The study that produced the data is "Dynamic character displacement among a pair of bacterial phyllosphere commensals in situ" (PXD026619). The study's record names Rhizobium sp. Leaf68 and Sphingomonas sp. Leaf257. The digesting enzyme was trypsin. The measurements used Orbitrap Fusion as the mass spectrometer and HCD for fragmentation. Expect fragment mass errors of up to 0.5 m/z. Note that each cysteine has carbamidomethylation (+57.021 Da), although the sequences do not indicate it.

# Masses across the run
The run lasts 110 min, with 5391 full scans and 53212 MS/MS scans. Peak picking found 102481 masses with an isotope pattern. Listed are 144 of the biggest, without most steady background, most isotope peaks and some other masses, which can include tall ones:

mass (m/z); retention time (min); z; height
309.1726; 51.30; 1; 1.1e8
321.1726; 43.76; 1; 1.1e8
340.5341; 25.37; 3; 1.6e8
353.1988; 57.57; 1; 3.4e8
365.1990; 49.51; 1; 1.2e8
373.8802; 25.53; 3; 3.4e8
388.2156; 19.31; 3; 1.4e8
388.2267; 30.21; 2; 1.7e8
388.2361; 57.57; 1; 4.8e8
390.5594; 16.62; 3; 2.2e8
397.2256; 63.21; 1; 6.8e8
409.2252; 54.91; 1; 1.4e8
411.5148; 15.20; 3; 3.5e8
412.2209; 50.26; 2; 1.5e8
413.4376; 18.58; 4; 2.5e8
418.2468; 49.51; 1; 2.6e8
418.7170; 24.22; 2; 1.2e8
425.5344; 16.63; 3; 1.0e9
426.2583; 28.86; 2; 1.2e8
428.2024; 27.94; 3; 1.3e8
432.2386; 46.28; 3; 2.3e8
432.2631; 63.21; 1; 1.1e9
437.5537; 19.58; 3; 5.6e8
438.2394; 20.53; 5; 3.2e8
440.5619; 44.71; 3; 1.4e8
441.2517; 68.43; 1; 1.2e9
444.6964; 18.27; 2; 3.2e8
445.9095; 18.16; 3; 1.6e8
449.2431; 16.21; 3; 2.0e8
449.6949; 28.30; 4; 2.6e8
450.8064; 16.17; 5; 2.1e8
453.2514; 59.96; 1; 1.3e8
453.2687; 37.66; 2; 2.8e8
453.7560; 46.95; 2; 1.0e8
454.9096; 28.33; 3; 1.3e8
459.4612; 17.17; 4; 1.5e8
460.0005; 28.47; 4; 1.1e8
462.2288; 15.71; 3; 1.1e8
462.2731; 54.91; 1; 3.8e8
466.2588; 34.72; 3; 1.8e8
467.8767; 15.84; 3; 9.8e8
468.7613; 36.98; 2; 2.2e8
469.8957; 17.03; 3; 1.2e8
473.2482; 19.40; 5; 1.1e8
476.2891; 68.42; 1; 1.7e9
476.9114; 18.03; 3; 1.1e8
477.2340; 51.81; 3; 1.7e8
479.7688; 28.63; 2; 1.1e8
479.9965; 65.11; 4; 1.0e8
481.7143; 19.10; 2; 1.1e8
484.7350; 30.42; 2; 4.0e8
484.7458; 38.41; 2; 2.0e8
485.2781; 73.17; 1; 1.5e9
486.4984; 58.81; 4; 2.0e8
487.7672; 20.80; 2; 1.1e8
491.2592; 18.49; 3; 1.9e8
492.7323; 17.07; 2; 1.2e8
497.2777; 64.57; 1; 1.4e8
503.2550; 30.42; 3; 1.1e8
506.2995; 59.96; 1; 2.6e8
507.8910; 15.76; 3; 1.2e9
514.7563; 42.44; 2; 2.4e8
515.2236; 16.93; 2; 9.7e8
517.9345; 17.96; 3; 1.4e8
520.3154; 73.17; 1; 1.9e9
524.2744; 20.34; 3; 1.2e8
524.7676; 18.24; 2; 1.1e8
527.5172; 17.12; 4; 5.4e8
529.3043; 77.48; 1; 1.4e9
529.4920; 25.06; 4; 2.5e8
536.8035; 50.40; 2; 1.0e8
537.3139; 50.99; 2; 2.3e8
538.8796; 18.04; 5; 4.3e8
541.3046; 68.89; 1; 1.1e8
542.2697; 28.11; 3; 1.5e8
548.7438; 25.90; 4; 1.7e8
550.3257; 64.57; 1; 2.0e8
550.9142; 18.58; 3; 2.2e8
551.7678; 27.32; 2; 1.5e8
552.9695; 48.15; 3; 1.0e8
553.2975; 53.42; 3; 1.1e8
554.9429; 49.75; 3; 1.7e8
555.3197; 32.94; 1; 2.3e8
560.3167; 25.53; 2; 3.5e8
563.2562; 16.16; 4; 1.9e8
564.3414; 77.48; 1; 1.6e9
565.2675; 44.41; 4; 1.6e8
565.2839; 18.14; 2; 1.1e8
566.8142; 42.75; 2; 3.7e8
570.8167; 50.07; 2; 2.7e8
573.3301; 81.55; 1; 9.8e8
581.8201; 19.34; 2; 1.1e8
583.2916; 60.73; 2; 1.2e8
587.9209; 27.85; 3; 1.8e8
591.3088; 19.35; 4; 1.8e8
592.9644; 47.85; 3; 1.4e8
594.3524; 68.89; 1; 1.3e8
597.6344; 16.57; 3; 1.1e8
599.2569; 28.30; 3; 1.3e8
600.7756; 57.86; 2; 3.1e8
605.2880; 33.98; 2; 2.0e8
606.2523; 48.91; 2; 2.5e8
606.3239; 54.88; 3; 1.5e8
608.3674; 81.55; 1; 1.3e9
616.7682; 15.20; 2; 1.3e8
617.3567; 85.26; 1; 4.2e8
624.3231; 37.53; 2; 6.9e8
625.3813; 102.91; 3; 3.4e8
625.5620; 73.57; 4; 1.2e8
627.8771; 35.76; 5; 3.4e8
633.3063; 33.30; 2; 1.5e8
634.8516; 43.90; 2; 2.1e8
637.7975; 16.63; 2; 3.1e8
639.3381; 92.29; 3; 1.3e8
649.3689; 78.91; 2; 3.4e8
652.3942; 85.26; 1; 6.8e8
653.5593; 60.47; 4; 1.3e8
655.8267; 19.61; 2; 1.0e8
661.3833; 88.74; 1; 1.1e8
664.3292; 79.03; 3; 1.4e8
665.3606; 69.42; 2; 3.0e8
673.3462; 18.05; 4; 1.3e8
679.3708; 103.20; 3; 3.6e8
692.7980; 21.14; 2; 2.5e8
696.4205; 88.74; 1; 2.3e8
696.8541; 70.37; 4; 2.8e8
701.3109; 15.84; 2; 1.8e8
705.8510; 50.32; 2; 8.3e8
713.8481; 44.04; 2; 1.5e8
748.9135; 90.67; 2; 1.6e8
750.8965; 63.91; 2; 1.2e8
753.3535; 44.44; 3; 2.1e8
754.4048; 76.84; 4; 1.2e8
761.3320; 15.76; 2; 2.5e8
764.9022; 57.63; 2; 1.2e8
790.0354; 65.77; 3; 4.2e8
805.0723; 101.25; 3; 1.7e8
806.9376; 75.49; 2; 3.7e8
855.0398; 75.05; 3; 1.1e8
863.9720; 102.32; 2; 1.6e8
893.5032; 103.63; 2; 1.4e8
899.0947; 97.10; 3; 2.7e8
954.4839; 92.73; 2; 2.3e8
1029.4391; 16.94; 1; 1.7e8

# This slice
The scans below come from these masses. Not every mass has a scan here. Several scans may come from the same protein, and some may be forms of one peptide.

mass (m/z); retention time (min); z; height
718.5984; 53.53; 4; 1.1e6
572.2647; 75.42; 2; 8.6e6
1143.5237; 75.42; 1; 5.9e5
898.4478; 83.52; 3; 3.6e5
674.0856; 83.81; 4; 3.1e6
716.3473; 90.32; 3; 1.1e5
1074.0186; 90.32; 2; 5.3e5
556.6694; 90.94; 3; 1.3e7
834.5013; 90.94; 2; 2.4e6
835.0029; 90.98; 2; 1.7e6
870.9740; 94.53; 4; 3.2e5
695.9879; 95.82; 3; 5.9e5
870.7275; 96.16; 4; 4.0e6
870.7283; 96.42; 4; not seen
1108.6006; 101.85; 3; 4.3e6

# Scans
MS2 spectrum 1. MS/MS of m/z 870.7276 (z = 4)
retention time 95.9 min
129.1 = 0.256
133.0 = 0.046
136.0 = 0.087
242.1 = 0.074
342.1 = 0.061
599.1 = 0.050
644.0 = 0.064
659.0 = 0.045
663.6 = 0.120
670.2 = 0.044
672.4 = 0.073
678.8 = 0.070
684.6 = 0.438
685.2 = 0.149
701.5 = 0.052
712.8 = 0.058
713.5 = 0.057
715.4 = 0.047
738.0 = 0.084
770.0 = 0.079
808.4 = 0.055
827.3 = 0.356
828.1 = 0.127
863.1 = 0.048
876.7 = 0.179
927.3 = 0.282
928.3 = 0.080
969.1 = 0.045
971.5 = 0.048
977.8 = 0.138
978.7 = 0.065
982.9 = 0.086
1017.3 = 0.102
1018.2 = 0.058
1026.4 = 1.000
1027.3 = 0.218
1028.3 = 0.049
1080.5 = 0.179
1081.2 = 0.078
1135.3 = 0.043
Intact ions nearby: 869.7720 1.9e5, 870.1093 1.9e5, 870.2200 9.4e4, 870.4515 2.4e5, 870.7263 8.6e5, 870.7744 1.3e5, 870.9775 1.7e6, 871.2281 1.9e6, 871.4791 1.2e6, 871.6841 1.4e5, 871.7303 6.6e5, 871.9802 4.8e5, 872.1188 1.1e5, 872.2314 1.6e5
Labelled peaks: 599.1: y11++, 663.6: y12++ +E, 770.0: y14++ +NV, 827.3: y15++ +N, 876.7: y16++ +V, 927.3: y17++ +T, 977.8: y18++ +T, 1026.4: y19++ +P, 684.6: y19+++, 738.0: y20+++ +C, 1080.5: y31+++, 242.1: b2 +LK, 715.4: b14++, 971.5: b19++, 1017.3: y19-H2O++, 136.0: Y immonium
Peptide: LKPPFPAGAGLYGCPTTVNNVESIAVAPTILRR (high, 90%)
Protein: NADH-quinone oxidoreductase subunit F (nuoF, A0A7Y7QS01, Sphingomonas sanguinis)

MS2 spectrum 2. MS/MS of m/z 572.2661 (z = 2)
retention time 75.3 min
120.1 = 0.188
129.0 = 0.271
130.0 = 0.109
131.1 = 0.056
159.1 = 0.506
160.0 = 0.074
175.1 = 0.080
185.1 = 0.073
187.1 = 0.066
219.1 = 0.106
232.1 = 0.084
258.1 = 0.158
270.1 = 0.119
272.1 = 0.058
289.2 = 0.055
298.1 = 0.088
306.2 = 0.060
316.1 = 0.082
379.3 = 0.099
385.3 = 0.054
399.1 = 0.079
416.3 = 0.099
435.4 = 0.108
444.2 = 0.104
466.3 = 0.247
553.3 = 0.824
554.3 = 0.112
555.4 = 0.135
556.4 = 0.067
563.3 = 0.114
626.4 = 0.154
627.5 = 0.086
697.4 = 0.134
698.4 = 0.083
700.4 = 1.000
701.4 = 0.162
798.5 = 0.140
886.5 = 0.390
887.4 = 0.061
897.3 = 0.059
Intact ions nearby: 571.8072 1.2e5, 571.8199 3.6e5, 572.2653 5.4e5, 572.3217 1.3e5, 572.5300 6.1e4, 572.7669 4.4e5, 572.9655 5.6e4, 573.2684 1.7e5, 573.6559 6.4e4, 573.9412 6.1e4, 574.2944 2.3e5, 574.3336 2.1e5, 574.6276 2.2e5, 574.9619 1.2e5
Labelled peaks: 175.1: y1 +R, 232.1: y2 +G, 379.3: y3 +F, 466.3: y4 +S, 553.3: y5 +S, 700.4: y6 +F, 886.5: y7 +W, 129.0: b2 +GA, 258.1: b3 +E, 444.2: b4 +W, 416.3: a4, 120.1: F immonium, 159.1: W immonium, 554.3: y5 13C, 701.4: y6 13C, 887.4: y7 13C
Peptide: GAEWFSSFGR (very high, 99%)
Protein: NADH-quinone oxidoreductase subunit F (nuoF, A0A7Y7QS01, Sphingomonas sanguinis)

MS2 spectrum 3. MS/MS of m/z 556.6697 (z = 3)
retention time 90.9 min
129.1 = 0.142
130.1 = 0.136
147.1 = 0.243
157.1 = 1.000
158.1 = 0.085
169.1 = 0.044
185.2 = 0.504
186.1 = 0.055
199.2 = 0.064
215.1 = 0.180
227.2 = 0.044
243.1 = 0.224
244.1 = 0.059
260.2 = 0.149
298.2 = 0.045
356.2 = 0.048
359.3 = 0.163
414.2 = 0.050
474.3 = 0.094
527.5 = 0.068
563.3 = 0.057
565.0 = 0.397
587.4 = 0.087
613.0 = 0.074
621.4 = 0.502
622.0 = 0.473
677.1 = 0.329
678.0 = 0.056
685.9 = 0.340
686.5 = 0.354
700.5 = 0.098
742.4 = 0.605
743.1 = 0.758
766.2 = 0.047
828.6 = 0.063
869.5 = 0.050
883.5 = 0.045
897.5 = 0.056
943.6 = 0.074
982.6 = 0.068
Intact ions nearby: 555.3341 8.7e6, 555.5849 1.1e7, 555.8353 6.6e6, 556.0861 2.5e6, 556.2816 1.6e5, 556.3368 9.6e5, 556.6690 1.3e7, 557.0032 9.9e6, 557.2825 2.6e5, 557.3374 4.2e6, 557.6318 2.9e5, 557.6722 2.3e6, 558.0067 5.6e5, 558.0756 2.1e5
Labelled peaks: 147.1: y1 +K, 260.2: y2 +I, 359.3: y3 +V, 474.3: y4 +D, 587.4: y5 +I, 700.5: y6 +I, 828.6: y7 +K, 943.6: y8 +D, 565.0: y10++ +GQ, 621.4: y11++ +L, 685.9: y12++ +E, 742.4: y13++ +L, 185.2: b2 +AL, 298.2: b3 +L, 129.1: y1-H2O, 243.1: y2-NH3, 157.1: a2
Peptide: ALLELGQDKIIDVIK (very high, 99%)
Protein: NADH-quinone oxidoreductase subunit F (nuoF, A0A7Y7QS01, Sphingomonas sanguinis)

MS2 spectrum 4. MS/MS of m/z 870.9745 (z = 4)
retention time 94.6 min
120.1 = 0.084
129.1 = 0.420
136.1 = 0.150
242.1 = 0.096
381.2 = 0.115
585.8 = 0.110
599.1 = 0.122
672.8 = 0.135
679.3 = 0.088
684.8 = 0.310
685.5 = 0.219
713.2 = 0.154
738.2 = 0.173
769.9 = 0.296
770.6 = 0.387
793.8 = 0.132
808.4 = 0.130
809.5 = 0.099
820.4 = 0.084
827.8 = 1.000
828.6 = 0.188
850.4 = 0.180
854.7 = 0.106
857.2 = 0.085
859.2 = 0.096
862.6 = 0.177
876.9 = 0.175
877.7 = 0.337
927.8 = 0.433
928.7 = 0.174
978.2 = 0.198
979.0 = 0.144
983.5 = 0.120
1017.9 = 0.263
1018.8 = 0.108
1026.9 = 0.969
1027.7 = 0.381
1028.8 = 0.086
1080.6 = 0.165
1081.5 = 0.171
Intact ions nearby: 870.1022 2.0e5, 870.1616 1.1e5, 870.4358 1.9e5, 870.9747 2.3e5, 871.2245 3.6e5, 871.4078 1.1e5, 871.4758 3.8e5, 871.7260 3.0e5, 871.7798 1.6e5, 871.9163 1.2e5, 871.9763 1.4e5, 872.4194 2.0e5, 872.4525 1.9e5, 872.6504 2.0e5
Labelled peaks: 599.1: y11++, 713.2: y13++ +VE, 769.9: y14++ +N, 827.8: y15++ +N[+0.9840], 876.9: y16++ +V, 927.8: y17++ +T, 978.2: y18++ +T, 1026.9: y19++ +P, 684.8: y19+++, 738.2: y20+++ +C, 1080.6: y31+++, 242.1: b2 +LK, 808.4: b8, 120.1: F immonium, 136.1: Y immonium
Peptide: LKPPFPAGAGLYGCPTTVN[+0.9840]NVESIAVAPTILRR (very low, 25%); or LKPPFPAGAGLYGCPTTVNN[+0.9840]VESIAVAPTILRR (very low, 15%)
Localization is not certain.
Protein: NADH-quinone oxidoreductase subunit F (nuoF, A0A7Y7QS01, Sphingomonas sanguinis), if the peptide is right

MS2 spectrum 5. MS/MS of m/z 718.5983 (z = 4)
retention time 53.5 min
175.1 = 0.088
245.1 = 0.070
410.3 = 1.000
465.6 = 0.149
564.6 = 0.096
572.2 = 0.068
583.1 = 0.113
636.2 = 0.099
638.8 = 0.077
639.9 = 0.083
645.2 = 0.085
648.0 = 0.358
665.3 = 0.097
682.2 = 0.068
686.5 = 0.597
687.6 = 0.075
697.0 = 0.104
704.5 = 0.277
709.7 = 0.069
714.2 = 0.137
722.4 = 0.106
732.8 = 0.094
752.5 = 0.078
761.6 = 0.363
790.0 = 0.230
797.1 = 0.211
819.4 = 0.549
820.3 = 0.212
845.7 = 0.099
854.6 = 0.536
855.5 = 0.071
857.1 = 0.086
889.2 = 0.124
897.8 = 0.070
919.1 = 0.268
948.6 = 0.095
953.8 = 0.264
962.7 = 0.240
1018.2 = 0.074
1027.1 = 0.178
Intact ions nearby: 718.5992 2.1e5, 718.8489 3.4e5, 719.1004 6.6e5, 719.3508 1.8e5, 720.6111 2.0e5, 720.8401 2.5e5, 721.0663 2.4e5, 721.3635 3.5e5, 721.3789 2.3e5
Labelled peaks: 175.1: y1 +R, 665.3: y5, 722.4: y6 +G, 819.4: y7 +P, 410.3: y7++, 948.6: y8 +E, 583.1: y10++ +ES, 732.8: y13++ +NAD, 648.0: b11++, 704.5: b12++ +I, 761.6: b13++ +N, 797.1: b14++ +A, 854.6: b15++ +D, 919.1: b16++ +E, 962.7: b17++ +S, 1027.1: b18++ +E, 752.5: b13-H2O++, 845.7: b15-H2O++, 953.8: b17-H2O++, 1018.2: b18-H2O++, 714.2: prec-H2O++++, 820.3: y7 13C
Peptide: EPRPDRPSFLVINADESEPGSCKDR (high, 90%)
Protein: NADH-quinone oxidoreductase subunit F (nuoF, A0A7Y7QS01, Sphingomonas sanguinis)

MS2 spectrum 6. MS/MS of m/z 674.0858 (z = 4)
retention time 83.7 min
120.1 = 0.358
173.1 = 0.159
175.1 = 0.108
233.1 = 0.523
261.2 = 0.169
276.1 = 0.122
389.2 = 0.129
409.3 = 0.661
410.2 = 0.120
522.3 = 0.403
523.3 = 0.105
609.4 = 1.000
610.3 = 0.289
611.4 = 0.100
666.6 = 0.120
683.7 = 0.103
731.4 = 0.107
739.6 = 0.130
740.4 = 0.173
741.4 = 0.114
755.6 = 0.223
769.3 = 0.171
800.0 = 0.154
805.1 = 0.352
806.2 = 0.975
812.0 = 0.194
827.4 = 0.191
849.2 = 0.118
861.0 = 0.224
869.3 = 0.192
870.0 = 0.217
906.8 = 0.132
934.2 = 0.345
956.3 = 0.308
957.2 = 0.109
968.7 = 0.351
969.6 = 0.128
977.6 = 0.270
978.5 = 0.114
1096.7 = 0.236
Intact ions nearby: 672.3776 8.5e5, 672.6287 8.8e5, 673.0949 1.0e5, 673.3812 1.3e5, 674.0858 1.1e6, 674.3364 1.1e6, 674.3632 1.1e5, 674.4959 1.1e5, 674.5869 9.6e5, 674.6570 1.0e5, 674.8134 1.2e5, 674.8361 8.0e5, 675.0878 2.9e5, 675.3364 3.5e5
Labelled peaks: 175.1: y1 +R, 409.3: y3 +SF, 522.3: y4 +I, 609.4: y5 +S, 740.4: y6 +M, 827.4: y7 +S, 849.2: y14++, 906.8: y15++ +D, 683.7: y17+++ +HV, 1096.7: y19++ +SG, 731.4: y19+++, 769.3: y20+++ +I, 812.0: y21+++ +Q, 261.2: b2 +LF, 389.2: b3 +Q, 755.6: b13++, 805.1: b14++ +V, 869.3: b15++ +E, 934.2: b16++ +E, 977.6: b17++ +S, 968.7: b17-H2O++, 233.1: a2, 956.3: y16++ or y8, 120.1: F immonium, 410.2: y3 13C, 523.3: y4 13C, 610.3: y5 13C
Peptide: LFQISGHVDRPCVVEESMSISFR (very high, 99%)
Protein: NADH-quinone oxidoreductase subunit F (nuoF, A0A7Y7QS01, Sphingomonas sanguinis)

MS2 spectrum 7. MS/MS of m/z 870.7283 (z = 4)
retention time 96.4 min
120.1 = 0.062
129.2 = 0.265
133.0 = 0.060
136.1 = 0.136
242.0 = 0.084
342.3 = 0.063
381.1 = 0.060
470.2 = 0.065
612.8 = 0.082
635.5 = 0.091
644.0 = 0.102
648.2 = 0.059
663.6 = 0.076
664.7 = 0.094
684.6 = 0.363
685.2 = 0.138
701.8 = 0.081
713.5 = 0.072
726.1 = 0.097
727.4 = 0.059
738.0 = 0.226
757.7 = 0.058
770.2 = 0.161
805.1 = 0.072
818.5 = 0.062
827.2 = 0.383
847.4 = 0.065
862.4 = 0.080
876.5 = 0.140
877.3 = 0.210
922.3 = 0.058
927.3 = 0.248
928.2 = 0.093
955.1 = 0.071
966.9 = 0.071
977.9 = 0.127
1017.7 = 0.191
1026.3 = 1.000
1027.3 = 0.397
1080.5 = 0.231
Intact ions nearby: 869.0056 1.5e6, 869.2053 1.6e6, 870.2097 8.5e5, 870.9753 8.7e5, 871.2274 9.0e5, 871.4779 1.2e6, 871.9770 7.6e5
The same precursor as scan 1. Recurring here: scan 1's y15++, y16++, y17++, y18++, y19++, y19+++, y20+++ and y31+++.
Labelled peaks: 770.2: y14++, 827.2: y15++ +N, 876.5: y16++ +V, 927.3: y17++ +T, 977.9: y18++ +T, 1026.3: y19++ +P, 684.6: y19+++, 738.0: y20+++ +C, 1080.5: y31+++, 242.0: b2 +LK, 635.5: b13++, 120.1: F immonium, 136.1: Y immonium
Peptide: LKPPFPAGAGLYGCPTTVNNVESIAVAPTILRR (high, 90%)
Protein: NADH-quinone oxidoreductase subunit F (nuoF, A0A7Y7QS01, Sphingomonas sanguinis)

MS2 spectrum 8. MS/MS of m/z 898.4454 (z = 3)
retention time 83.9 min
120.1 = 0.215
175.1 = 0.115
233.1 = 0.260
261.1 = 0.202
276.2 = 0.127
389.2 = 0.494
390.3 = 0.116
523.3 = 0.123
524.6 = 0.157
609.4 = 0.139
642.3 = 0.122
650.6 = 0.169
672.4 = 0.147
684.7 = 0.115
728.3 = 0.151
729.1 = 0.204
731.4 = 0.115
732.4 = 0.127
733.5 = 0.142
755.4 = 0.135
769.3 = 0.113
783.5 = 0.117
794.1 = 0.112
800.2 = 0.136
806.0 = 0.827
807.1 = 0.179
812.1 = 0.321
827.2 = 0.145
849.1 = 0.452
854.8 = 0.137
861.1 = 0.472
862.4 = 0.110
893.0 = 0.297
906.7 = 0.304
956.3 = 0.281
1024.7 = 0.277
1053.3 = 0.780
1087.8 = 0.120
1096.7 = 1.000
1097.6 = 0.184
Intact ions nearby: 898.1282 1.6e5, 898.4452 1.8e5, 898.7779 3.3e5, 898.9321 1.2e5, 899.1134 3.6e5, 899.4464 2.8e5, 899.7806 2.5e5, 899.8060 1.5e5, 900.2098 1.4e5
Same neutral mass as scan 6, in a different charge state and at about the same time. Recurring here: that scan's y5, y7, y14++, y15++, y19++, y19+++, y20+++ and y21+++.
Labelled peaks: 175.1: y1 +R, 609.4: y5, 827.2: y7 +SM, 956.3: y8 +E, 642.3: y11++ +VVE, 849.1: y14++ +RPC, 906.7: y15++ +D, 1024.7: y17++ +HV, 1053.3: y18++ +G, 1096.7: y19++ +S, 731.4: y19+++, 769.3: y20+++ +I, 812.1: y21+++ +Q, 261.1: b2 +LF, 389.2: b3 +Q, 783.5: b7, 233.1: a2, 755.4: b13++ or a7, 120.1: F immonium, 390.3: b3 13C
Peptide: LFQISGHVDRPCVVEESMSISFR (very high, 99%)
Protein: NADH-quinone oxidoreductase subunit F (nuoF, A0A7Y7QS01, Sphingomonas sanguinis)

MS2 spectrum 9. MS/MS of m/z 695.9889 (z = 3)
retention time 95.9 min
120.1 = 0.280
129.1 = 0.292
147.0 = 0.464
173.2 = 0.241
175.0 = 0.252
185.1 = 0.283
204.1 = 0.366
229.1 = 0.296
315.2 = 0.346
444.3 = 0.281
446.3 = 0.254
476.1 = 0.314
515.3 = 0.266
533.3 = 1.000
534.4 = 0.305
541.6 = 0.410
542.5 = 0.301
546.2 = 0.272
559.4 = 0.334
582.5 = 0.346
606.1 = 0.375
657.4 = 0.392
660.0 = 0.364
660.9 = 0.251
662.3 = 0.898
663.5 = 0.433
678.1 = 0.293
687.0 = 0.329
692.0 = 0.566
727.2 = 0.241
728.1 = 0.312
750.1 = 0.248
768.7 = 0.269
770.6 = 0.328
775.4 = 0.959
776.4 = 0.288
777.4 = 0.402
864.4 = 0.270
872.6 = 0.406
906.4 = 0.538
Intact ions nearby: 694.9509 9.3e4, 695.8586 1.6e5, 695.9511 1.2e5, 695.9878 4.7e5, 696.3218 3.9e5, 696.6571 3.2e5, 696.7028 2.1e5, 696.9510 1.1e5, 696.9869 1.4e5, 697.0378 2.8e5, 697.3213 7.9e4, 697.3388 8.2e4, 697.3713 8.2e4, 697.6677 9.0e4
Labelled peaks: 147.0: y1 +K, 204.1: y2 +G, 446.3: y4 +LE, 662.3: y6 +ES, 775.4: y7 +I, 906.4: y8 +M, 129.1: b2 +GA, 546.2: b11-H2O++, 229.1: a4, 515.3: y5-H2O or b6-H2O, 533.3: y5 or b6, 777.4: b15++ or y14++, 663.5: y6 13C, 776.4: y7 13C
Peptide: GAGAYICGEETAMIESLEGK (moderate, 65%); or GAGAYICGEETAMLESLEGK (very low, 25%)
Mass alone cannot separate the I and L versions.
Protein: NADH-quinone oxidoreductase subunit F (nuoF, A0A7Y7QS01, Sphingomonas sanguinis)

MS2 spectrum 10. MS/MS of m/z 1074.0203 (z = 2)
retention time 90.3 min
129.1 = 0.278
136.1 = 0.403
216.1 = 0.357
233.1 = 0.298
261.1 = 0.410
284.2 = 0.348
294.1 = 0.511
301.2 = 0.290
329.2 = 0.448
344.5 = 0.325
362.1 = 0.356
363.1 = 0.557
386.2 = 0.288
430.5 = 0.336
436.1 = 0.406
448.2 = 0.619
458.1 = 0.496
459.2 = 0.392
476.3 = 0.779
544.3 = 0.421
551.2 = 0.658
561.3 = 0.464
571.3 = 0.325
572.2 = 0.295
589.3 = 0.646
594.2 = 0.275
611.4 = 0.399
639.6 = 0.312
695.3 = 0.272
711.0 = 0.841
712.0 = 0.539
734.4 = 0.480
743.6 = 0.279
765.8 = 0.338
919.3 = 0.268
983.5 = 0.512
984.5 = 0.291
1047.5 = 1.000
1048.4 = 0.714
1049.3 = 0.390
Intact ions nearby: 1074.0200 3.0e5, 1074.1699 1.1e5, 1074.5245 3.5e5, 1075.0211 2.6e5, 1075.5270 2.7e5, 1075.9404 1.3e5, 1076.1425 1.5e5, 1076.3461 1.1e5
Labelled peaks: 294.1: y2 +M[+15.9949]K, 436.1: y4 +AA, 551.2: y5 +D, 1047.5: y9, 261.1: b2 +IF, 362.1: b3 +T, 476.3: b4 +N, 589.3: b5 +L, 129.1: y1-H2O, 458.1: b4-H2O, 571.3: b5-H2O, 734.4: b6-H2O, 233.1: a2, 448.2: a4, 561.3: a5, 136.1: Y immonium, 1048.4: y9 13C
Peptide: IFTNLYGYQPWNVDAAM[+15.9949]K (high, 90%)
Protein: NADH-quinone oxidoreductase subunit F (nuoF, A0A7Y7QS01, Sphingomonas sanguinis)

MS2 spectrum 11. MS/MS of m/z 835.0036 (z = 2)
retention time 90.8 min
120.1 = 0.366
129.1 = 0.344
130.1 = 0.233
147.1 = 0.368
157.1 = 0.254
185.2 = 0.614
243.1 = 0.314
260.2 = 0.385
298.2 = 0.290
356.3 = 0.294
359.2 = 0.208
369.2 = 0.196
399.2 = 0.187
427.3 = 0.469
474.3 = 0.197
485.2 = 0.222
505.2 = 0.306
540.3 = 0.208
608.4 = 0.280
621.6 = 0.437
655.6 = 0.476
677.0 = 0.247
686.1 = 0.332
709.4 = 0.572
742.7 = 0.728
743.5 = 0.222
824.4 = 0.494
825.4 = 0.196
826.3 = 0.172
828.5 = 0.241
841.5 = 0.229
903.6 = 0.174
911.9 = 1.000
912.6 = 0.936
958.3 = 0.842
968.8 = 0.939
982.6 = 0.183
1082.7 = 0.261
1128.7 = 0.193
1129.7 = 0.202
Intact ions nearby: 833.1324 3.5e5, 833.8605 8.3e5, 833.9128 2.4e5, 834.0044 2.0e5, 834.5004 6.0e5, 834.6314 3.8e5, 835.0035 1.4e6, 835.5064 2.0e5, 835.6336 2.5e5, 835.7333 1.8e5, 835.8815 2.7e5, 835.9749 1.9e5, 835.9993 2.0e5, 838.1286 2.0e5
Labelled peaks: 147.1: y1 +K, 260.2: y2 +I, 359.2: y3 +V, 474.3: y4 +D, 828.5: y7 +KII, 1128.7: y10 +GQD, 621.6: y11++ +L, 686.1: y12++ +E, 742.7: y13++ +L, 185.2: b2 +AL, 298.2: b3 +L, 427.3: b4 +E, 540.3: b5 +L, 655.6: b12++, 129.1: y1-H2O, 677.0: y12-H2O++, 157.1: a2, 399.2: a4
Peptide: ALLELGQDKIIDVIK via the M+1 peak (very high, 99%)
Protein: NADH-quinone oxidoreductase subunit F (nuoF, A0A7Y7QS01, Sphingomonas sanguinis)

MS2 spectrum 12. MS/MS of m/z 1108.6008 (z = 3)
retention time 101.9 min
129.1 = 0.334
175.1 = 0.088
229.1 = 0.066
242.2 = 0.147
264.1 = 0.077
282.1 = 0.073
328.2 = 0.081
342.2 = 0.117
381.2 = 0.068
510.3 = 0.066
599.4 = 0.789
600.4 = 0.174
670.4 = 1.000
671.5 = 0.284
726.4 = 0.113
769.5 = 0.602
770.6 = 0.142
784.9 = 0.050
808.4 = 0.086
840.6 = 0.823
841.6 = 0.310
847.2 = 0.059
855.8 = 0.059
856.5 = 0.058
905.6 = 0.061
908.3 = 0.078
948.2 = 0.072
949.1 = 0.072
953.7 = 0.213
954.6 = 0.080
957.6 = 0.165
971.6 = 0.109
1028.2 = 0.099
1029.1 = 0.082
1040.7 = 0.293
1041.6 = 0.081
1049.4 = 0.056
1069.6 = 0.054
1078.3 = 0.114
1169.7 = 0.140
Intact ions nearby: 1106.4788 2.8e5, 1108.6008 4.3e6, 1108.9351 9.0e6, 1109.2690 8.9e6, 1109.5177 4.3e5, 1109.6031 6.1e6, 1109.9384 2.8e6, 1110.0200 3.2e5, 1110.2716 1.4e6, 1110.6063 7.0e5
Relative to scan 1, the neutral mass is about 156.10 Da lighter. Shared peaks include scan 1's b2 and b19++. Moved by the same mass, divided by the ion's charge: that scan's y19++ to 948.2 (y18++ here).
Labelled peaks: 175.1: y1 +R, 599.4: y5, 670.4: y6 +A, 769.5: y7 +V, 840.6: y8 +A, 953.7: y9 +I, 1040.7: y10 +S, 1169.7: y11 +E, 948.2: y18++, 1028.2: y19++ +C, 242.2: b2 +LK, 808.4: b8, 971.6: b19++, 1078.3: b21++ +NV, 905.6: b18-H2O++, 600.4: y5 13C, 671.5: y6 13C, 770.6: y7 13C, 841.6: y8 13C, 954.6: y9 13C, 1041.6: y10 13C
Peptide: LKPPFPAGAGLYGCPTTVNNVESIAVAPTILR (high, 90%)
Protein: NADH-quinone oxidoreductase subunit F (nuoF, A0A7Y7QS01, Sphingomonas sanguinis)

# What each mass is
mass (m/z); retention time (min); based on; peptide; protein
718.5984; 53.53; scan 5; EPRPDRPSFLVINADESEPGSCKDR; nuoF
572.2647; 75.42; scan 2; GAEWFSSFGR; nuoF
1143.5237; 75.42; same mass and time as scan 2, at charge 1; GAEWFSSFGR; nuoF
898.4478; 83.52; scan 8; LFQISGHVDRPCVVEESMSISFR; nuoF
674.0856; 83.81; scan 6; LFQISGHVDRPCVVEESMSISFR; nuoF
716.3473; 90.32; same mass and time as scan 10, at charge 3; IFTNLYGYQPWNVDAAM[+15.9949]K; nuoF
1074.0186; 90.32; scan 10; IFTNLYGYQPWNVDAAM[+15.9949]K; nuoF
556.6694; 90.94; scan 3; ALLELGQDKIIDVIK; nuoF
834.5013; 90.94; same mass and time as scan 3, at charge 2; ALLELGQDKIIDVIK; nuoF
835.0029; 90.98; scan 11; ALLELGQDKIIDVIK via the M+1 peak; nuoF
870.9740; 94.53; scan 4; LKPPFPAGAGLYGCPTTVN[+0.9840]NVESIAVAPTILRR (only a guess); nuoF, if the peptide is right
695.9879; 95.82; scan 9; GAGAYICGEETAMIESLEGK (I or L uncertain); nuoF
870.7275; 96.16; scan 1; LKPPFPAGAGLYGCPTTVNNVESIAVAPTILRR; nuoF
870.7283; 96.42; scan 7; LKPPFPAGAGLYGCPTTVNNVESIAVAPTILRR; nuoF
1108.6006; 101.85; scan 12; LKPPFPAGAGLYGCPTTVNNVESIAVAPTILR; nuoF

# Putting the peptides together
- Scans 1, 2, 3, 5, 6, 7, 8, 9, 10, 11 and 12: 8 peptides of NADH-quinone oxidoreductase subunit F (nuoF, A0A7Y7QS01, Sphingomonas sanguinis). These scans cover residues 8-25, 34-48, 72-96, 168-187, 193-235 and 243-265 of its 436 residues. Scan 4 may belong here too.